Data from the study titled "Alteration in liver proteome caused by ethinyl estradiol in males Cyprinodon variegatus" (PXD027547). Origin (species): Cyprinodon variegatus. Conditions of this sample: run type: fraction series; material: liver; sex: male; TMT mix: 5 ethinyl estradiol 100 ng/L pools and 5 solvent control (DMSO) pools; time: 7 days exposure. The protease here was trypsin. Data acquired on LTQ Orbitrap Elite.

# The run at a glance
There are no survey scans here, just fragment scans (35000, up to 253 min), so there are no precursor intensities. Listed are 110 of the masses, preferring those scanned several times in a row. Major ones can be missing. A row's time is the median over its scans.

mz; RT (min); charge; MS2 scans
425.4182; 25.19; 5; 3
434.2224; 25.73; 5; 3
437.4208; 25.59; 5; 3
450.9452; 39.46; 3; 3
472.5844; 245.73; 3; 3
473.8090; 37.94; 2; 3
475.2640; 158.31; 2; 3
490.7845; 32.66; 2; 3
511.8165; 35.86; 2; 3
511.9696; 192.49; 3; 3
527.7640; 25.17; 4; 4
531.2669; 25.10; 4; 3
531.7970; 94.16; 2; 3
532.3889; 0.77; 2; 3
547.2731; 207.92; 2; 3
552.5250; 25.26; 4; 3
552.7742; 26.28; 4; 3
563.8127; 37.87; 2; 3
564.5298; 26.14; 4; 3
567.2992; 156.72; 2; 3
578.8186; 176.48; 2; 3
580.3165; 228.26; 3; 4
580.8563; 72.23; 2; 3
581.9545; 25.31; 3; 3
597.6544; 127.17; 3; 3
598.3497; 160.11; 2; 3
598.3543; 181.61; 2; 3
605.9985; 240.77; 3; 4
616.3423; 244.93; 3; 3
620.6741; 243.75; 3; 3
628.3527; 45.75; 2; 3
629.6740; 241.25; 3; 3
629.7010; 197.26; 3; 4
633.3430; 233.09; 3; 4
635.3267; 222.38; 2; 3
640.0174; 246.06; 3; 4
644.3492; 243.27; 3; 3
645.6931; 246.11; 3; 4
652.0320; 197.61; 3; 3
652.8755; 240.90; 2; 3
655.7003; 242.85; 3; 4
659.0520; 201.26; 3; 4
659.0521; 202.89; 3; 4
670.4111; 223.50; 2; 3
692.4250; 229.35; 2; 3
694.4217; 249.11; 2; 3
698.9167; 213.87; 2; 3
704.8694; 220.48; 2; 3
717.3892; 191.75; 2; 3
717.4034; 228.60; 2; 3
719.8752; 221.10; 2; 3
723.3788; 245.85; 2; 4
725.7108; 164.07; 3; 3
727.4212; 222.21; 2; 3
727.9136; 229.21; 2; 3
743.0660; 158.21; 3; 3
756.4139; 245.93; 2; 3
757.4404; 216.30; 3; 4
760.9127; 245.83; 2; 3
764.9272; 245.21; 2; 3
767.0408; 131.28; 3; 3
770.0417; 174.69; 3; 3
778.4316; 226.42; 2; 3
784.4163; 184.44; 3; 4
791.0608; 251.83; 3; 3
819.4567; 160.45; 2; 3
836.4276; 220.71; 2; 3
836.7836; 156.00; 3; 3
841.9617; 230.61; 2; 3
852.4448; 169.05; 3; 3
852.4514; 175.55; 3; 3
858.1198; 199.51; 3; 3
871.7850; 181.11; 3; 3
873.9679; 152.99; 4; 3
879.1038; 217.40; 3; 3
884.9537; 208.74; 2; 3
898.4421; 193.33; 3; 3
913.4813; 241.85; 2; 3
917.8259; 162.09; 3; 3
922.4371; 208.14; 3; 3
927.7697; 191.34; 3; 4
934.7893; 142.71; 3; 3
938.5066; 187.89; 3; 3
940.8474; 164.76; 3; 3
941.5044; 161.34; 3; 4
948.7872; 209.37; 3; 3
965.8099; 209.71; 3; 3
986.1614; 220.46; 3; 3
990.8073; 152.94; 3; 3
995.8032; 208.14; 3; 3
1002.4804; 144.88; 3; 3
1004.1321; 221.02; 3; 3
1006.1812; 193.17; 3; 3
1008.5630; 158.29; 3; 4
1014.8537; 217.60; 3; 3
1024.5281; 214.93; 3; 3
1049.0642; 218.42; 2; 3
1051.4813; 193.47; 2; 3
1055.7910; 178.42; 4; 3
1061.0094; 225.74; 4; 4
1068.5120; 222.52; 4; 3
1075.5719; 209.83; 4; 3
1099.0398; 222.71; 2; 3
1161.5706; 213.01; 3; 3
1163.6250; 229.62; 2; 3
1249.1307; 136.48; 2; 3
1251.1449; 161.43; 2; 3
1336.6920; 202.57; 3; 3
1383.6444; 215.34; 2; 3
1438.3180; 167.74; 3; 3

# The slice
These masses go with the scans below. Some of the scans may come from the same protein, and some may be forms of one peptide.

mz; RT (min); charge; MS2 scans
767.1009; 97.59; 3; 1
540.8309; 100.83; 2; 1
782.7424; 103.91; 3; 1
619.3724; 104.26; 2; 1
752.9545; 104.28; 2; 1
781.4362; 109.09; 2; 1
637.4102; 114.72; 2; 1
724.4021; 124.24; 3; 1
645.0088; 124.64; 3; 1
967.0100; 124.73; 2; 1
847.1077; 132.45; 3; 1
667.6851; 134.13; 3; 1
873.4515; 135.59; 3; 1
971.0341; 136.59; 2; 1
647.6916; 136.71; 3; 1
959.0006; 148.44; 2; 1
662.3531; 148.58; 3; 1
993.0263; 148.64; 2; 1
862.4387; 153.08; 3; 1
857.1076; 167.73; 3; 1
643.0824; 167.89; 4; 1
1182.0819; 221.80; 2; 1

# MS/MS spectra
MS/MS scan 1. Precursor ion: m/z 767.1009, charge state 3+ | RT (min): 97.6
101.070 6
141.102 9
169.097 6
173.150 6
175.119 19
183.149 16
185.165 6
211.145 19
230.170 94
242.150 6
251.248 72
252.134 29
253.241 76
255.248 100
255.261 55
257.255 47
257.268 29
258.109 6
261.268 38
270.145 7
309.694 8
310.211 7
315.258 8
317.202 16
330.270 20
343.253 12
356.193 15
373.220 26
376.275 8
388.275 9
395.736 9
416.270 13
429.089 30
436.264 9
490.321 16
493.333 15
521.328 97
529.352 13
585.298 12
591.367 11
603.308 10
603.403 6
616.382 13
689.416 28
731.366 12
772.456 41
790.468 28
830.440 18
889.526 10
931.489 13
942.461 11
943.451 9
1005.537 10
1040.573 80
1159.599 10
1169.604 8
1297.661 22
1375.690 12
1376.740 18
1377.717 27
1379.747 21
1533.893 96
Candidates:
- K(tmt)YPATVIQEPLVQTEPTR (highly likely, 95%)
From: Dimethylglycine dehydrogenase, mitochondrial (A0A3Q2CYX2)
What each peak is: 101.070 is imm(Q), 175.119 is y1, 230.170 is intact tag, 252.134 is internal PAT-H2O, 270.145 is internal PAT, 309.694 is b3(2+), 310.211 is internal PLV, 330.270 is a1, 356.193 is y3-NH3, 373.220 is y3, 395.736 is b5(2+), 436.264 is b6-H2O(2+), 493.333 is a2, 521.328 is b2, 585.298 is y5-H2O, 603.308 is y5, 689.416 is b4, 731.366 is y6, 772.456 is b5-H2O, 790.468 is b5, 830.440 is y7, 889.526 is b6, 1040.573 is y9, 1169.604 is y10, 1297.661 is y11

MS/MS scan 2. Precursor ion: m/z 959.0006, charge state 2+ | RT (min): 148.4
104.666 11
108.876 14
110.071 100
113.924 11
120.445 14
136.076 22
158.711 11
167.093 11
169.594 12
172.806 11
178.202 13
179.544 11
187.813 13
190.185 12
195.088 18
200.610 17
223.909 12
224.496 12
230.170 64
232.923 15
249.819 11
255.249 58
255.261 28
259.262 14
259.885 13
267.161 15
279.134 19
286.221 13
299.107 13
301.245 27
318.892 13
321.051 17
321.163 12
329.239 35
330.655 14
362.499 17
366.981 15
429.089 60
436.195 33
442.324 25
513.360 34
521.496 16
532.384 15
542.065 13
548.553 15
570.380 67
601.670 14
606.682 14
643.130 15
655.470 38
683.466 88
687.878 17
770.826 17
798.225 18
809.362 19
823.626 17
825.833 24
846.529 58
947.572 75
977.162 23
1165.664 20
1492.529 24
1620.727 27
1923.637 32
Candidates:
- (tmt)-VLAGLYTPGDGHIDPY (almost certain, 99%)
From: Dimethylglycine dehydrogenase, mitochondrial (A0A3Q2CYX2)
What each peak is: 110.071 is imm(H), 136.076 is imm(Y), 230.170 is intact tag, 279.134 is y2, 301.245 is a1, 329.239 is b1, 442.324 is b2, 513.360 is b3, 570.380 is b4, 655.470 is a5, 683.466 is b5, 846.529 is b6, 947.572 is b7

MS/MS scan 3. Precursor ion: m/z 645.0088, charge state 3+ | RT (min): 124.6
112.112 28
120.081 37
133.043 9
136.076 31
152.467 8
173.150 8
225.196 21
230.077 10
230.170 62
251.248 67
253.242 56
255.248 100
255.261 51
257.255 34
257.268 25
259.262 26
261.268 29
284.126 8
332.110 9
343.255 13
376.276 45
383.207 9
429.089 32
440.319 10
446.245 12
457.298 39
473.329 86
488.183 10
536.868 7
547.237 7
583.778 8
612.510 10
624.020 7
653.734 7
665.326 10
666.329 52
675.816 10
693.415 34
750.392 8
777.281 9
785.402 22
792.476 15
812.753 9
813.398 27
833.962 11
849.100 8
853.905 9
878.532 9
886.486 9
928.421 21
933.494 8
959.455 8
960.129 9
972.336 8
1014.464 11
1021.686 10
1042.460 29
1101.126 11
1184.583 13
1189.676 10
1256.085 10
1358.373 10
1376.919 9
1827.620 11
Candidates:
- (tmt)-ESYGFN(deam)NVVGYPK(tmt) (highly likely, 85%)
From: Dimethylglycine dehydrogenase, mitochondrial (A0A3Q2CYX2)
What each peak is: 120.081 is imm(F), 136.076 is imm(Y), 230.170 is intact tag, 376.276 is y1, 446.245 is b2, 473.329 is y2, 666.329 is b4, 693.415 is y4, 785.402 is a5, 792.476 is y5, 813.398 is b5, 928.421 is b6, 1042.460 is b7

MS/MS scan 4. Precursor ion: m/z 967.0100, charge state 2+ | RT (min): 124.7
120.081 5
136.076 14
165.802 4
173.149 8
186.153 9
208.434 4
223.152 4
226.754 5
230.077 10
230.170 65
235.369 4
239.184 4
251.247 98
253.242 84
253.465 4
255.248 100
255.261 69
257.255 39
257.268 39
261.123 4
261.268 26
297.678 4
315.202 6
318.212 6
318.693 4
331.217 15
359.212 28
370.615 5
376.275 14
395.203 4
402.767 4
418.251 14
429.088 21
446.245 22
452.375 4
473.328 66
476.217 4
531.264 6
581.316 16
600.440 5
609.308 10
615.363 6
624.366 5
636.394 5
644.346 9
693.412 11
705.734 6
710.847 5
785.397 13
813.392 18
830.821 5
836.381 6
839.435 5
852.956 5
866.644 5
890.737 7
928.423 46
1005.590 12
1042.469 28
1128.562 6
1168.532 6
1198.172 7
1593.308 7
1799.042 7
The same neutral mass as scan 3, in a different charge state and at about the same time. The peaks in common include that scan's b2, b5, b6, b7, y1, y2 and y4.
Candidates:
- (tmt)-ESYGFN(deam)NVVGYPK(tmt) (highly likely, 90%)
From: Dimethylglycine dehydrogenase, mitochondrial (A0A3Q2CYX2)
What each peak is: 120.081 is imm(F), 136.076 is imm(Y), 230.170 is intact tag, 331.217 is a1, 359.212 is b1, 376.275 is y1, 418.251 is a2, 446.245 is b2, 473.328 is y2, 476.217 is internal FN(deam)NV, 581.316 is a3, 609.308 is b3, 636.394 is y3, 693.412 is y4, 785.397 is a5, 813.392 is b5, 928.423 is b6, 1005.590 is y7, 1042.469 is b7

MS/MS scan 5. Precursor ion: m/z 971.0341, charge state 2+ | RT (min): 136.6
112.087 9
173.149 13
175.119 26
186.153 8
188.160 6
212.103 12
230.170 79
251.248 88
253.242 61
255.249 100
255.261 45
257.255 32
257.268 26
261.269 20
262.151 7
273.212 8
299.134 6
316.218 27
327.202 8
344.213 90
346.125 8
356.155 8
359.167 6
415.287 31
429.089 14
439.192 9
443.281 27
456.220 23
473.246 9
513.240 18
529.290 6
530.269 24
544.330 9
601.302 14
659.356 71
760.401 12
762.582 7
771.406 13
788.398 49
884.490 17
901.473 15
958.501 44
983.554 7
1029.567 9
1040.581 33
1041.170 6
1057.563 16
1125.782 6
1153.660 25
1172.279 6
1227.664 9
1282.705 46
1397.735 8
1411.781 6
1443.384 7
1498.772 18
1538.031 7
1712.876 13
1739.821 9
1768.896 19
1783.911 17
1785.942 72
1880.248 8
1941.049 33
Candidates:
- (tmt)-NVTDEIGVLGIAGPNSR (almost certain, 99%)
From: Dimethylglycine dehydrogenase, mitochondrial (A0A3Q2CYX2)
What each peak is: 112.087 is imm(R-NH3), 175.119 is y1, 212.103 is internal PN, 230.170 is intact tag, 262.151 is y2, 299.134 is internal PNS, 316.218 is a1, 327.202 is internal GVLG, 344.213 is b1, 346.125 is internal TDE, 356.155 is internal GPNS, 359.167 is y3-NH3, 415.287 is a2, 443.281 is b2, 456.220 is y4-NH3, 473.246 is y4, 513.240 is y5-NH3, 530.269 is y5, 544.330 is b3, 601.302 is y6, 659.356 is b4, 760.401 is a5, 771.406 is y8, 788.398 is b5, 884.490 is y9, 901.473 is b6, 958.501 is b7, 983.554 is y10, 1040.581 is y11, 1057.563 is b8, 1153.660 is y12, 1227.664 is b10, 1282.705 is y13, 1397.735 is y14, 1411.781 is b12, 1498.772 is y15, 1941.049 is p

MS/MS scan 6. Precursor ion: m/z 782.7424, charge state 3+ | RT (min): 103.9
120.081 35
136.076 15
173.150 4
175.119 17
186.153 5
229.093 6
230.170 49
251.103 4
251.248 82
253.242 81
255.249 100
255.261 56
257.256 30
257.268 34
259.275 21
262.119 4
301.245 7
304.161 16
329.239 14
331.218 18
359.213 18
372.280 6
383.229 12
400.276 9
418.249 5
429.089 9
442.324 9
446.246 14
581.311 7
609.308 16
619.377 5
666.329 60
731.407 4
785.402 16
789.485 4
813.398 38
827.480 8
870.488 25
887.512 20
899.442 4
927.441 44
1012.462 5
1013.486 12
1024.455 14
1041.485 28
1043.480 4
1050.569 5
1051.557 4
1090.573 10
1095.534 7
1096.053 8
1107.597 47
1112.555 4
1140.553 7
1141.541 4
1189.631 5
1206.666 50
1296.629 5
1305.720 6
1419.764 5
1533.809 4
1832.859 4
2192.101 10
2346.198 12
Compared with scan 4, this peptide measures about 413.20 Da heavier. The peaks in common include scan 4's b1, b2, b3 and b5.
Candidates:
- (tmt)-ESYGFNNVVGYPK(tmt)EER (almost certain, 99%)
From: Dimethylglycine dehydrogenase, mitochondrial (A0A3Q2CYX2)
What each peak is: 120.081 is imm(F), 136.076 is imm(Y), 175.119 is y1, 229.093 is internal NN, 230.170 is intact tag, 251.103 is internal SY, 262.119 is internal FN, 304.161 is y2, 331.218 is a1, 359.213 is b1, 418.249 is a2, 446.246 is b2, 581.311 is a3, 609.308 is b3, 666.329 is b4, 785.402 is a5, 813.398 is b5, 870.488 is y5-NH3, 887.512 is y5, 899.442 is a6, 927.441 is b6, 1013.486 is a7, 1024.455 is b7-NH3, 1041.485 is b7, 1050.569 is y6, 1090.573 is y7-NH3, 1107.597 is y7, 1112.555 is a8, 1140.553 is b8, 1189.631 is y8-NH3, 1206.666 is y8, 1296.629 is b10, 1419.764 is y10, 1533.809 is y11, 2346.198 is p

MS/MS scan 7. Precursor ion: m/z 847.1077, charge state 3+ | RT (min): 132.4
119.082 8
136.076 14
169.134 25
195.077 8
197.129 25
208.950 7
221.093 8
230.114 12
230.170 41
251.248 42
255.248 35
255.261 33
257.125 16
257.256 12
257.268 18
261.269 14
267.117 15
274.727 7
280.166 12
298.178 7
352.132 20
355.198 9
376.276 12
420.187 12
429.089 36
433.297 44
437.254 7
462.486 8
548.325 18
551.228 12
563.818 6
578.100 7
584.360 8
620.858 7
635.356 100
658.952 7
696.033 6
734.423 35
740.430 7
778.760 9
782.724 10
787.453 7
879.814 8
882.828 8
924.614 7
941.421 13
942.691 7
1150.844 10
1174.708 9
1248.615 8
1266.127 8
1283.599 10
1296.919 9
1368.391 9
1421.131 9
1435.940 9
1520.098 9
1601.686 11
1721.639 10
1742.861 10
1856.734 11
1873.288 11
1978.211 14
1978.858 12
Candidates:
- MYGAQIYNPAPVTGLTQVSDGK(tmt) (highly likely, 90%)
From: Dimethylglycine dehydrogenase, mitochondrial (A0A3Q2CYX2)
What each peak is: 136.076 is imm(Y), 230.170 is intact tag, 257.125 is internal GAQ, 267.117 is a2, 280.166 is internal PVT-H2O, 298.178 is internal PVT, 352.132 is b3, 355.198 is internal PVTG, 376.276 is y1, 420.187 is internal YGAQ, 433.297 is y2, 548.325 is y3, 551.228 is b5, 635.356 is y4, 734.423 is y5, 941.421 is b8

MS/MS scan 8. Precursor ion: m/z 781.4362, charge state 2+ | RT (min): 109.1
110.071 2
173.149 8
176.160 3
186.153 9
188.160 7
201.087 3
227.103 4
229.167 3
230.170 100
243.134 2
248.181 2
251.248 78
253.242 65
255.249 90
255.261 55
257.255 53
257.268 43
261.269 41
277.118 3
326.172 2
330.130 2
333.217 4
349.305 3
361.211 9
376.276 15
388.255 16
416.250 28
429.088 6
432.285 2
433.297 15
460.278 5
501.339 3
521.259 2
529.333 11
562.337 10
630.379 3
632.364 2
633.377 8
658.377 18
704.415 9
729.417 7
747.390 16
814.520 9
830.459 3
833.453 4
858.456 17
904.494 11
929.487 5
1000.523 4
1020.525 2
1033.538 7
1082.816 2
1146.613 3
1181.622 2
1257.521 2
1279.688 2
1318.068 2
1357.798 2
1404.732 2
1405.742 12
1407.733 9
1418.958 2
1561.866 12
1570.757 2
Candidates:
- (tmt)-WIEAEAAEGK(tmt) (almost certain, 99%)
From: Dimethylglycine dehydrogenase, mitochondrial (A0A3Q2CYX2)
What each peak is: 230.170 is intact tag, 330.130 is internal EAE, 376.276 is y1, 388.255 is a1, 416.250 is b1, 433.297 is y2, 501.339 is a2, 529.333 is b2, 562.337 is y3, 630.379 is a3, 633.377 is y4, 658.377 is b3, 704.415 is y5, 729.417 is b4, 830.459 is a5, 833.453 is y6, 858.456 is b5, 904.494 is y7, 929.487 is b6, 1000.523 is b7, 1033.538 is y8, 1146.613 is y9, 1561.866 is p

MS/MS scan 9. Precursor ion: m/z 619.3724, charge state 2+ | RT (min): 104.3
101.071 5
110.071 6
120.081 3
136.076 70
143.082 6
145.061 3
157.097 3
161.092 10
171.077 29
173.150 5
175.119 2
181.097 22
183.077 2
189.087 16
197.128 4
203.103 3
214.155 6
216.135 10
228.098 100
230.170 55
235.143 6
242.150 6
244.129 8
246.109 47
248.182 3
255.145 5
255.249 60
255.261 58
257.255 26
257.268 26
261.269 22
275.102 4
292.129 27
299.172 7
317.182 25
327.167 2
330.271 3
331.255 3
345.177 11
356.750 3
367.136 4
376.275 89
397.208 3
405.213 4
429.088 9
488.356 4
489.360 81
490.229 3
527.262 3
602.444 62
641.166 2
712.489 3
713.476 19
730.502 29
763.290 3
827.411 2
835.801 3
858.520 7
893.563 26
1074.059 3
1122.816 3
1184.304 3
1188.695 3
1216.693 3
Candidates:
- TSGVYQLLK(tmt) (almost certain, 99%)
From: Dimethylglycine dehydrogenase, mitochondrial (A0A3Q2CYX2)
What each peak is: 101.071 is imm(Q), 136.076 is imm(Y), 145.061 is internal SG, 157.097 is internal GV, 161.092 is a2, 171.077 is b2-H2O, 189.087 is b2, 214.155 is internal QL-CO, 228.098 is b3-H2O, 230.170 is intact tag, 242.150 is internal QL, 244.129 is internal SGV, 246.109 is b3, 292.129 is internal YQ, 317.182 is a4, 327.167 is b4-H2O, 345.177 is b4, 376.275 is y1, 405.213 is internal YQL, 489.360 is y2, 490.229 is b5-H2O, 602.444 is y3, 712.489 is y4-H2O, 713.476 is y4-NH3, 730.502 is y4, 893.563 is y5

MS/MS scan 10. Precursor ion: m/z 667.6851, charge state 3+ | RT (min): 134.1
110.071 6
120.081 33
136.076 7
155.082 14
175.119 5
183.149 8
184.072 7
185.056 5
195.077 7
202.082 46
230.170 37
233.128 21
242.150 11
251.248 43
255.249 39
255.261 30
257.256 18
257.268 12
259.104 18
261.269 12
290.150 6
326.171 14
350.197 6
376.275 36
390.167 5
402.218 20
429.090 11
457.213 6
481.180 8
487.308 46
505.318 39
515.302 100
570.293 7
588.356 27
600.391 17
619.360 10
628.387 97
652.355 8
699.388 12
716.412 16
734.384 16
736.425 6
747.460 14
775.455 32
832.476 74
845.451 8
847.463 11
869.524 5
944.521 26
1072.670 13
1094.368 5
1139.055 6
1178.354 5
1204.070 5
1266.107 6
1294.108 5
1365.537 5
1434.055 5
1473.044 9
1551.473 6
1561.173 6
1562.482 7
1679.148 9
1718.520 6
Candidates:
- (tmt)-DGLLFGPYEQM(ox)EK(tmt) (almost certain, 99%)
From: Dimethylglycine dehydrogenase, mitochondrial (A0A3Q2CYX2)
What each peak is: 120.081 is imm(F), 136.076 is imm(Y), 155.082 is internal GP, 230.170 is intact tag, 376.275 is y1, 390.167 is internal PYE, 402.218 is b2, 487.308 is a3, 505.318 is y2, 515.302 is b3, 588.356 is y3-CH4SO, 600.391 is a4, 628.387 is b4, 652.355 is y3, 716.412 is y4-CH4SO, 747.460 is a5, 775.455 is b5, 832.476 is b6, 845.451 is y5-CH4SO

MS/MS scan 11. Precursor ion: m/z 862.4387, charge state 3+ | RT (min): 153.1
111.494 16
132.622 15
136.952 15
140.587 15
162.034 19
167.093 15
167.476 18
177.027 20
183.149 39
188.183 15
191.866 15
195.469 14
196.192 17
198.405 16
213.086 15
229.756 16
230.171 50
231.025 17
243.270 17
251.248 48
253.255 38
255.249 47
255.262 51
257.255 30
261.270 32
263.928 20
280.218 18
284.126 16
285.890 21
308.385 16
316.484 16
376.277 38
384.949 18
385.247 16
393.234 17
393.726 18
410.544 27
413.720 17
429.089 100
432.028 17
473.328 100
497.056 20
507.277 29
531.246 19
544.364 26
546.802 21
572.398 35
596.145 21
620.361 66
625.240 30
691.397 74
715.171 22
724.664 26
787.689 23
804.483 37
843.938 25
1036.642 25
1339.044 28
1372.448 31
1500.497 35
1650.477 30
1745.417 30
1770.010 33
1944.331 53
Candidates:
- (tmt)-YNLALEEDC(cam)M(ox)FGDPIVPK(tmt) (highly likely, 90%)
From: Cathepsin Z (A0A3Q2CNV9)
What each peak is: 230.171 is intact tag, 376.277 is y1, 393.234 is b1, 473.328 is y2, 507.277 is b2, 572.398 is y3, 620.361 is b3, 691.397 is b4, 804.483 is b5

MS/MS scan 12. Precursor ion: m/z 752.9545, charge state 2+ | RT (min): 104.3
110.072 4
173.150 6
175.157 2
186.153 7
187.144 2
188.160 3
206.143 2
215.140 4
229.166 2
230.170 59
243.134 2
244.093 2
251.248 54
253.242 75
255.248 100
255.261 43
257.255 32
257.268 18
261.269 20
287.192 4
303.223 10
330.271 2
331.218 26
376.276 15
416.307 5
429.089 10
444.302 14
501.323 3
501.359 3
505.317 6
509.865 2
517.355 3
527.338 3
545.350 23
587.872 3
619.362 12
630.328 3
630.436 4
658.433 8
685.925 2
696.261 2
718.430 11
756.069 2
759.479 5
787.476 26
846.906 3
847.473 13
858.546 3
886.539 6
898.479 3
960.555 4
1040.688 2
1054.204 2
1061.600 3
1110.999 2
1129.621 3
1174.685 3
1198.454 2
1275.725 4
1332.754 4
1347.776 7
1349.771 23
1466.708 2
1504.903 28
Candidates:
- (tmt)-TITLEVNEK(tmt) (almost certain, 99%)
From: Ig-like domain-containing protein (A0A3Q2DZJ2)
What each peak is: 230.170 is intact tag, 303.223 is a1, 331.218 is b1, 376.276 is y1, 416.307 is a2, 444.302 is b2, 505.317 is y2, 517.355 is a3, 527.338 is b3-H2O, 545.350 is b3, 619.362 is y3, 630.436 is a4, 658.433 is b4, 718.430 is y4, 759.479 is a5, 787.476 is b5, 847.473 is y5, 858.546 is a6, 886.539 is b6, 960.555 is y6, 1061.600 is y7, 1129.621 is b8, 1174.685 is y8, 1504.903 is p

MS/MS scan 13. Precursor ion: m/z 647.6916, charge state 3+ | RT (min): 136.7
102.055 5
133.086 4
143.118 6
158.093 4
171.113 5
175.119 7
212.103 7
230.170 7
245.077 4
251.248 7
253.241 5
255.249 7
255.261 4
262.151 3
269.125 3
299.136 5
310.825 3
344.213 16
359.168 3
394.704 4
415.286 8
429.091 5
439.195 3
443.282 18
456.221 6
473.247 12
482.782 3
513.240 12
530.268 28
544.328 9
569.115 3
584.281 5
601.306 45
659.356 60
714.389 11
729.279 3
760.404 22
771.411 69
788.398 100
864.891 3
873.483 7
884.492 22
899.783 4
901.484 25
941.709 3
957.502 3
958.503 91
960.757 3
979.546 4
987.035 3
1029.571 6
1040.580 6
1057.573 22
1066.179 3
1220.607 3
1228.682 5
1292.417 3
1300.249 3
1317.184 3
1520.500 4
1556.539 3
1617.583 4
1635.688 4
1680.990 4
The same neutral mass as scan 5, in a different charge state and at about the same time. Shared peaks include scan 5's y1, y2, y4, y5, y6, y8, y9 and y11.
Candidates:
- (tmt)-NVTDEIGVLGIAGPNSR (almost certain, 99%)
From: Dimethylglycine dehydrogenase, mitochondrial (A0A3Q2CYX2)
What each peak is: 102.055 is imm(E), 143.118 is internal IG-CO, 158.093 is y1-NH3, 171.113 is internal IG, 175.119 is y1, 212.103 is internal PN, 230.170 is intact tag, 245.077 is internal DE, 262.151 is y2, 269.125 is internal GPN, 299.136 is internal PNS, 344.213 is b1, 359.168 is y3-NH3, 415.286 is a2, 443.282 is b2, 456.221 is y4-NH3, 473.247 is y4, 513.240 is y5-NH3, 530.268 is y5, 544.328 is b3, 584.281 is y6-NH3, 601.306 is y6, 659.356 is b4, 714.389 is y7, 760.404 is a5, 771.411 is y8, 788.398 is b5, 873.483 is a6, 884.492 is y9, 901.484 is b6, 958.503 is b7, 1029.571 is a8, 1040.580 is y11, 1057.573 is b8

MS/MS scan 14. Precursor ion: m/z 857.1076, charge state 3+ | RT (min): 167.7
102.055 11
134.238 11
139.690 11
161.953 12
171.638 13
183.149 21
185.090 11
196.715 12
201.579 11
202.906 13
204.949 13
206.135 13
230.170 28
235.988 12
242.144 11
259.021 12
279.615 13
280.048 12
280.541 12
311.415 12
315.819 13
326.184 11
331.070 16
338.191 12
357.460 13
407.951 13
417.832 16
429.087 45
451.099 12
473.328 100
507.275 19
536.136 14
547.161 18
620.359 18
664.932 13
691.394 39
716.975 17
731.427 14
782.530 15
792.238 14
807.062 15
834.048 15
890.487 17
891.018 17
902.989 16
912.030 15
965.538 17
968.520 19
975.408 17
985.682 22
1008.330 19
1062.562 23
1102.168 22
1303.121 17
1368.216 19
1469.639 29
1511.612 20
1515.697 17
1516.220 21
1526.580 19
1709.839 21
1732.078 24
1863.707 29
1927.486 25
Relative to scan 11, this peptide measures about 15.99 Da lighter. Shared peaks include scan 11's b2, b3, b4 and y2.
Candidates:
- (tmt)-YNLALEEDC(cam)MFGDPIVPK(tmt) (highly likely, 90%)
From: Cathepsin Z (A0A3Q2CNV9)
What each peak is: 102.055 is imm(E), 230.170 is intact tag, 473.328 is y2, 507.275 is b2, 620.359 is b3, 691.394 is b4, 782.530 is y5, 1062.562 is b7

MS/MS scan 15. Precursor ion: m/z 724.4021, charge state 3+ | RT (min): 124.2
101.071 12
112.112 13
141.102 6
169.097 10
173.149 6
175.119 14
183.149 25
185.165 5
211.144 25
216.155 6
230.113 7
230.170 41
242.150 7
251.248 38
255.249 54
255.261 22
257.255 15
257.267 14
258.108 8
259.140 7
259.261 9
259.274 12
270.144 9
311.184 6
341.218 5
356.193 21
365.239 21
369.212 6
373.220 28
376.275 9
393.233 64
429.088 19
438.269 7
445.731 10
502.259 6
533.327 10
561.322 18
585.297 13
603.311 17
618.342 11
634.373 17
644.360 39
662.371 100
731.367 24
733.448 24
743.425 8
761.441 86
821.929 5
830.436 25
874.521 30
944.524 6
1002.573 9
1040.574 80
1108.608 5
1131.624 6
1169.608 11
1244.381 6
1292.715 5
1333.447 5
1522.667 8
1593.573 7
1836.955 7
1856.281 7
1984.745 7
Against scan 1, the neutral mass is about 128.10 Da lighter. The peaks in common include that scan's y1, y3, y5, y6, y7, y9 and y10. Moved by the same mass: that scan's b2 to 393.233 (b1 here), b4 to 561.322 (b3 here), b5 to 662.371 (b4 here), b6 to 761.441 (b5 here).
Candidates:
- (tmt)-YPATVIQEPLVQTEPTR (almost certain, 99%)
From: Dimethylglycine dehydrogenase, mitochondrial (A0A3Q2CYX2)
What each peak is: 101.071 is imm(Q), 141.102 is internal PA-CO, 169.097 is internal PA, 175.119 is y1, 183.149 is internal PL-CO, 211.144 is internal PL, 230.113 is internal QT, 230.170 is intact tag, 242.150 is internal IQ, 258.108 is internal QE, 259.140 is y2-NH3, 270.144 is internal PAT, 341.218 is internal VIQ, 356.193 is y3-NH3, 365.239 is a1, 369.212 is internal PATV, 373.220 is y3, 393.233 is b1, 438.269 is internal PLVQ, 502.259 is y4, 533.327 is a3, 561.322 is b3, 585.297 is y5-H2O, 603.311 is y5, 634.373 is a4, 644.360 is b4-H2O, 662.371 is b4, 731.367 is y6, 733.448 is a5, 743.425 is b5-H2O, 761.441 is b5, 830.436 is y7, 874.521 is b6, 1002.573 is b7, 1040.574 is y9, 1131.624 is b8, 1169.608 is y10

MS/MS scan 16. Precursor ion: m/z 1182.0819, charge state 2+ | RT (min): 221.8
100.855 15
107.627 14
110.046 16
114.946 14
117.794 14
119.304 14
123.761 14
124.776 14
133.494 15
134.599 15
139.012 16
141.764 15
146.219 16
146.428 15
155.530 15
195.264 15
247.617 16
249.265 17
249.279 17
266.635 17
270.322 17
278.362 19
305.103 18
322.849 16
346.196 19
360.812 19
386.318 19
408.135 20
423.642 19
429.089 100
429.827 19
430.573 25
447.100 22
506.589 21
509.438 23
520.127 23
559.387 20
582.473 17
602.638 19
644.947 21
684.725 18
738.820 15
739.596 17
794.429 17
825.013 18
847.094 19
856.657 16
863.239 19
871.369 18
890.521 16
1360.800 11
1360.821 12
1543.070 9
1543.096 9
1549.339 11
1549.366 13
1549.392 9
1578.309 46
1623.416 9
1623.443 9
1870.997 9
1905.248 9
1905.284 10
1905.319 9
Candidates: no reliable match

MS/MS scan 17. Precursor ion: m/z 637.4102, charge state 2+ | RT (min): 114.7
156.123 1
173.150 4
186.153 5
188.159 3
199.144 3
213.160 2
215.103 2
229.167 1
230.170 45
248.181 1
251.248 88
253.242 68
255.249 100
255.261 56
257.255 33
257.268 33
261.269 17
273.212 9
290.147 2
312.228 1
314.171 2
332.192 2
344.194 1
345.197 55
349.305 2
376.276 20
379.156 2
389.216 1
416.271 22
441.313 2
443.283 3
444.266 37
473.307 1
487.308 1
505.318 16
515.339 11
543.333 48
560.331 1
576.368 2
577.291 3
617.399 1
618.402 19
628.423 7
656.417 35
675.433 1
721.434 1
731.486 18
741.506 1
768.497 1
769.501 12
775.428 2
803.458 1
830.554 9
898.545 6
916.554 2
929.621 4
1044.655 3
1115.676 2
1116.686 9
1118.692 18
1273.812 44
Candidates:
- (tmt)-DVVLLEK(tmt) (almost certain, 99%)
From: Dimethylglycine dehydrogenase, mitochondrial (A0A3Q2CYX2)
What each peak is: 230.170 is intact tag, 312.228 is internal VVL, 345.197 is b1, 376.276 is y1, 416.271 is a2, 444.266 is b2, 487.308 is y2-H2O, 505.318 is y2, 515.339 is a3, 543.333 is b3, 618.402 is y3, 628.423 is a4, 656.417 is b4, 731.486 is y4, 741.506 is a5, 769.501 is b5, 830.554 is y5, 898.545 is b6, 929.621 is y6, 1273.812 is p

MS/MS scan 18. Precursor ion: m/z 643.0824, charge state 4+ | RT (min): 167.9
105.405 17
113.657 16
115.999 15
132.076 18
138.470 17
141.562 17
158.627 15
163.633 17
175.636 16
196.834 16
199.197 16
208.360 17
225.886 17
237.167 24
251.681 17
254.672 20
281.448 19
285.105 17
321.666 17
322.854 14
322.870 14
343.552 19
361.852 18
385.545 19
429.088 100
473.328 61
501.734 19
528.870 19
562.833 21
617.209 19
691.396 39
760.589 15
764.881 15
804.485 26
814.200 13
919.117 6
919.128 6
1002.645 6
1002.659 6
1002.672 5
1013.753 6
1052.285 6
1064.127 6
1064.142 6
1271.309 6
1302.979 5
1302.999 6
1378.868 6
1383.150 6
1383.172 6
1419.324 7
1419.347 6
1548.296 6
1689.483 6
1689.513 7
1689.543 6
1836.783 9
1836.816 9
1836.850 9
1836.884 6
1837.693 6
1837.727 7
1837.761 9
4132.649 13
Against scan 11, this peptide measures about 15.99 Da lighter. Shared peaks include that scan's b4, b5 and y2.
Candidates:
- (tmt)-YNLALEEDC(cam)MFGDPIVPK(tmt) (about even, 60%)
From: Cathepsin Z (A0A3Q2CNV9), if the peptide is right
What each peak is: 237.167 is y2(2+), 473.328 is y2, 691.396 is b4, 804.485 is b5

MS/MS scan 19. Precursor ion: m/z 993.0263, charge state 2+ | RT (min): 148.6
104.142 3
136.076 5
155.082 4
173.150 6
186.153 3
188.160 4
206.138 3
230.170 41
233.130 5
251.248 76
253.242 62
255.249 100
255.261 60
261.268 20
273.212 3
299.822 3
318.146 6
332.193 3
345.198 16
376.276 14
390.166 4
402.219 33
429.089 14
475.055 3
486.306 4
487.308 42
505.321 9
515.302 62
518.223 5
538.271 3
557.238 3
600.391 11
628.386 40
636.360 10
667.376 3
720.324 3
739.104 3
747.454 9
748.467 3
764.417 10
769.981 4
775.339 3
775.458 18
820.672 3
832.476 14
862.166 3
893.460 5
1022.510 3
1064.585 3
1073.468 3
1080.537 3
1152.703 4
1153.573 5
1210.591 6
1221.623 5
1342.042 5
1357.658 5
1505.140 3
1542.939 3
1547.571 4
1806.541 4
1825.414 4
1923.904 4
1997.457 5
Against scan 10, the neutral mass is about 16.00 Da lighter. Shared peaks include that scan's b2, b3, b4, b5, b6, y1 and y2. Shifted by that mass: that scan's y3 to 636.360.
Candidates:
- (tmt)-DGLLFGPYEQMEK(tmt) (almost certain, 99%)
From: Dimethylglycine dehydrogenase, mitochondrial (A0A3Q2CYX2)
What each peak is: 136.076 is imm(Y), 230.170 is intact tag, 318.146 is internal GPY, 345.198 is b1, 376.276 is y1, 390.166 is internal PYE, 402.219 is b2, 487.308 is a3, 505.321 is y2, 515.302 is b3, 518.223 is internal PYEQ, 600.391 is a4, 628.386 is b4, 636.360 is y3, 764.417 is y4, 775.458 is b5, 832.476 is b6, 893.460 is y5, 1153.573 is y7, 1210.591 is y8, 1221.623 is b9, 1357.658 is y9

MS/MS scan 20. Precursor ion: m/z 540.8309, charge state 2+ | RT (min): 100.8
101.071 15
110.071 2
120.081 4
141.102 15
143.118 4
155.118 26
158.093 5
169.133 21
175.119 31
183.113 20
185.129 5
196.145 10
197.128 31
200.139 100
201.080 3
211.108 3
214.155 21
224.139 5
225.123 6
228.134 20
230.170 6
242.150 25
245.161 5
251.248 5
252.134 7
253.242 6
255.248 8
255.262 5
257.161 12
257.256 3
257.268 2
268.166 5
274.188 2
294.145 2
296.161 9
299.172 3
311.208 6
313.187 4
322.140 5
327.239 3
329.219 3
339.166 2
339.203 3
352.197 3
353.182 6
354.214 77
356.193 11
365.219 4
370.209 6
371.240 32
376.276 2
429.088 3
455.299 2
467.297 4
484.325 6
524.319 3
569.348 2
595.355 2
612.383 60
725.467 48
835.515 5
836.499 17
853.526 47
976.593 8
Candidates:
- NIQLAGLPVR (almost certain, 99%)
From: Dimethylglycine dehydrogenase, mitochondrial (A0A3Q2CYX2)
What each peak is: 101.071 is imm(Q), 158.093 is y1-NH3, 169.133 is internal PV-CO, 175.119 is y1, 185.129 is internal LA, 197.128 is internal PV, 200.139 is a2, 211.108 is b2-NH3, 214.155 is internal IQ-CO, 228.134 is b2, 242.150 is internal IQ, 257.161 is y2-NH3, 268.166 is internal GLP, 274.188 is y2, 313.187 is internal QLA, 339.166 is b3-NH3, 339.203 is internal AGLP, 354.214 is y3-NH3, 356.193 is b3, 370.209 is internal QLAG, 371.240 is y3, 467.297 is y4-NH3, 484.325 is y4, 524.319 is y5-NH3, 595.355 is y6-NH3, 612.383 is y6, 725.467 is y7, 836.499 is y8-NH3, 853.526 is y8

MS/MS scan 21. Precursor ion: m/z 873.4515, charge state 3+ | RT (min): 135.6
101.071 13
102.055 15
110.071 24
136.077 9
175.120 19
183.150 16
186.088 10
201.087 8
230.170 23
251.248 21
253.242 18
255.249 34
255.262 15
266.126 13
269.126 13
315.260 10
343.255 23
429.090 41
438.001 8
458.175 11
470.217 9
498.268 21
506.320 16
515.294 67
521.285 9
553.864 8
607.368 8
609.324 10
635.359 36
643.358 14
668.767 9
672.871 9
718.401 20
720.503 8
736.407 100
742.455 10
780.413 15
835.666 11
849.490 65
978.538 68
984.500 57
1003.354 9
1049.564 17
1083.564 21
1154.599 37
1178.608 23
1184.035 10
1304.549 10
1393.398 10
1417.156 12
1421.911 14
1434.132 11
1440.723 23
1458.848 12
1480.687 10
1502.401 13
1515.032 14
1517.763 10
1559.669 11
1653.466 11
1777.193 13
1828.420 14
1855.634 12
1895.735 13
Candidates:
- (tmt)-LYETLEAETGQAVGFHQPGSVR (almost certain, 99%)
From: Dimethylglycine dehydrogenase, mitochondrial (A0A3Q2CYX2)
What each peak is: 101.071 is imm(Q), 102.055 is imm(E), 110.071 is imm(H), 136.077 is imm(Y), 175.120 is y1, 186.088 is internal GQ, 201.087 is internal EA, 230.170 is intact tag, 266.126 is internal HQ, 315.260 is a1, 343.255 is b1, 470.217 is internal GFHQ, 498.268 is y5-NH3, 506.320 is b2, 515.294 is y5, 607.368 is a3, 635.359 is b3, 643.358 is y6, 718.401 is b4-H2O, 736.407 is b4, 780.413 is y7, 849.490 is b5, 978.538 is b6, 984.500 is y9, 1049.564 is b7, 1083.564 is y10, 1154.599 is y11, 1178.608 is b8, 1440.723 is y14, 1517.763 is b12-H2O

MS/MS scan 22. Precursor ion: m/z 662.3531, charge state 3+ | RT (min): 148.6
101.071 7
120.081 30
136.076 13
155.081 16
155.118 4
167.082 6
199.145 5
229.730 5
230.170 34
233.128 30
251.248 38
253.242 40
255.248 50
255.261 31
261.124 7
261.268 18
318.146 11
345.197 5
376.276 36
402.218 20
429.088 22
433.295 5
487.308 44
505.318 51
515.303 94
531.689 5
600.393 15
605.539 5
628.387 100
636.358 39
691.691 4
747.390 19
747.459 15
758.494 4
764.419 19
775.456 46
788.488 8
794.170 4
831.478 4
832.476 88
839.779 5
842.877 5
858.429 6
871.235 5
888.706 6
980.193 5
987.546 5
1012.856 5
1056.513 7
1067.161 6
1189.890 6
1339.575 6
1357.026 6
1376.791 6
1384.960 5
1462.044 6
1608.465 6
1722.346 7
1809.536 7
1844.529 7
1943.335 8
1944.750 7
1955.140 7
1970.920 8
The same neutral mass as scan 19, in a different charge state and at about the same time. The peaks in common include that scan's b3, b4, b5, b6, y1, y2, y3 and y4.
Candidates:
- (tmt)-DGLLFGPYEQMEK(tmt) (almost certain, 99%)
From: Dimethylglycine dehydrogenase, mitochondrial (A0A3Q2CYX2)
What each peak is: 101.071 is imm(Q), 120.081 is imm(F), 136.076 is imm(Y), 155.081 is internal GP, 230.170 is intact tag, 233.128 is internal PY-CO, 261.124 is internal PY, 318.146 is internal GPY, 345.197 is b1, 376.276 is y1, 402.218 is b2, 487.308 is a3, 505.318 is y2, 515.303 is b3, 600.393 is a4, 628.387 is b4, 636.358 is y3, 747.390 is y4-NH3, 747.459 is a5, 764.419 is y4, 775.456 is b5, 832.476 is b6

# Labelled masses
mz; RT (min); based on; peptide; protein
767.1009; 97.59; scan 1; K(tmt)YPATVIQEPLVQTEPTR; Dimethylglycine dehydrogenase, mitochondrial (A0A3Q2CYX2)
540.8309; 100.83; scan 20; NIQLAGLPVR; Dimethylglycine dehydrogenase, mitochondrial (A0A3Q2CYX2)
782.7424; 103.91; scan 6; (tmt)-ESYGFNNVVGYPK(tmt)EER; Dimethylglycine dehydrogenase, mitochondrial (A0A3Q2CYX2)
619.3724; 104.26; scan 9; TSGVYQLLK(tmt); Dimethylglycine dehydrogenase, mitochondrial (A0A3Q2CYX2)
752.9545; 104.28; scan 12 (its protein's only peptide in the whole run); (tmt)-TITLEVNEK(tmt); Ig-like domain-containing protein (A0A3Q2DZJ2) (rests on one peptide)
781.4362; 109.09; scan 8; (tmt)-WIEAEAAEGK(tmt); Dimethylglycine dehydrogenase, mitochondrial (A0A3Q2CYX2)
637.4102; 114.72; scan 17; (tmt)-DVVLLEK(tmt); Dimethylglycine dehydrogenase, mitochondrial (A0A3Q2CYX2)
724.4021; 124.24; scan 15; (tmt)-YPATVIQEPLVQTEPTR; Dimethylglycine dehydrogenase, mitochondrial (A0A3Q2CYX2)
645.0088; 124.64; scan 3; (tmt)-ESYGFN(deam)NVVGYPK(tmt); Dimethylglycine dehydrogenase, mitochondrial (A0A3Q2CYX2)
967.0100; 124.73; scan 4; (tmt)-ESYGFN(deam)NVVGYPK(tmt); Dimethylglycine dehydrogenase, mitochondrial (A0A3Q2CYX2)
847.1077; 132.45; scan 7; MYGAQIYNPAPVTGLTQVSDGK(tmt); Dimethylglycine dehydrogenase, mitochondrial (A0A3Q2CYX2)
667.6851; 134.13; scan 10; (tmt)-DGLLFGPYEQM(ox)EK(tmt); Dimethylglycine dehydrogenase, mitochondrial (A0A3Q2CYX2)
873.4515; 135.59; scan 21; (tmt)-LYETLEAETGQAVGFHQPGSVR; Dimethylglycine dehydrogenase, mitochondrial (A0A3Q2CYX2)
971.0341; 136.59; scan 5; (tmt)-NVTDEIGVLGIAGPNSR; Dimethylglycine dehydrogenase, mitochondrial (A0A3Q2CYX2)
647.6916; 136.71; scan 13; (tmt)-NVTDEIGVLGIAGPNSR; Dimethylglycine dehydrogenase, mitochondrial (A0A3Q2CYX2)
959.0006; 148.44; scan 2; (tmt)-VLAGLYTPGDGHIDPY; Dimethylglycine dehydrogenase, mitochondrial (A0A3Q2CYX2)
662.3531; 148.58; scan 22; (tmt)-DGLLFGPYEQMEK(tmt); Dimethylglycine dehydrogenase, mitochondrial (A0A3Q2CYX2)
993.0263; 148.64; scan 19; (tmt)-DGLLFGPYEQMEK(tmt); Dimethylglycine dehydrogenase, mitochondrial (A0A3Q2CYX2)
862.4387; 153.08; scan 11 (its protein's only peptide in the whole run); (tmt)-YNLALEEDC(cam)M(ox)FGDPIVPK(tmt); Cathepsin Z (A0A3Q2CNV9) (rests on one peptide)
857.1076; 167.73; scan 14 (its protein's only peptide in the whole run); (tmt)-YNLALEEDC(cam)MFGDPIVPK(tmt); Cathepsin Z (A0A3Q2CNV9) (rests on one peptide)
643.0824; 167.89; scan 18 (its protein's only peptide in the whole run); (tmt)-YNLALEEDC(cam)MFGDPIVPK(tmt) (uncertain); Cathepsin Z (A0A3Q2CNV9), if the peptide is right (rests on one peptide)
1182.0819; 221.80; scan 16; unassigned; -

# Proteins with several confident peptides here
- Scans 1, 2, 3, 4, 5, 6, 7, 8, 9, 10, 13, 15, 17, 19, 20, 21 and 22: 13 peptides of Dimethylglycine dehydrogenase, mitochondrial (A0A3Q2CYX2). These scans cover residues 80-86, 120-141, 186-201, 213-234, 310-322, 452-467, 476-484, 611-620, 627-643, 666-675 and 842-859 of its 870 residues.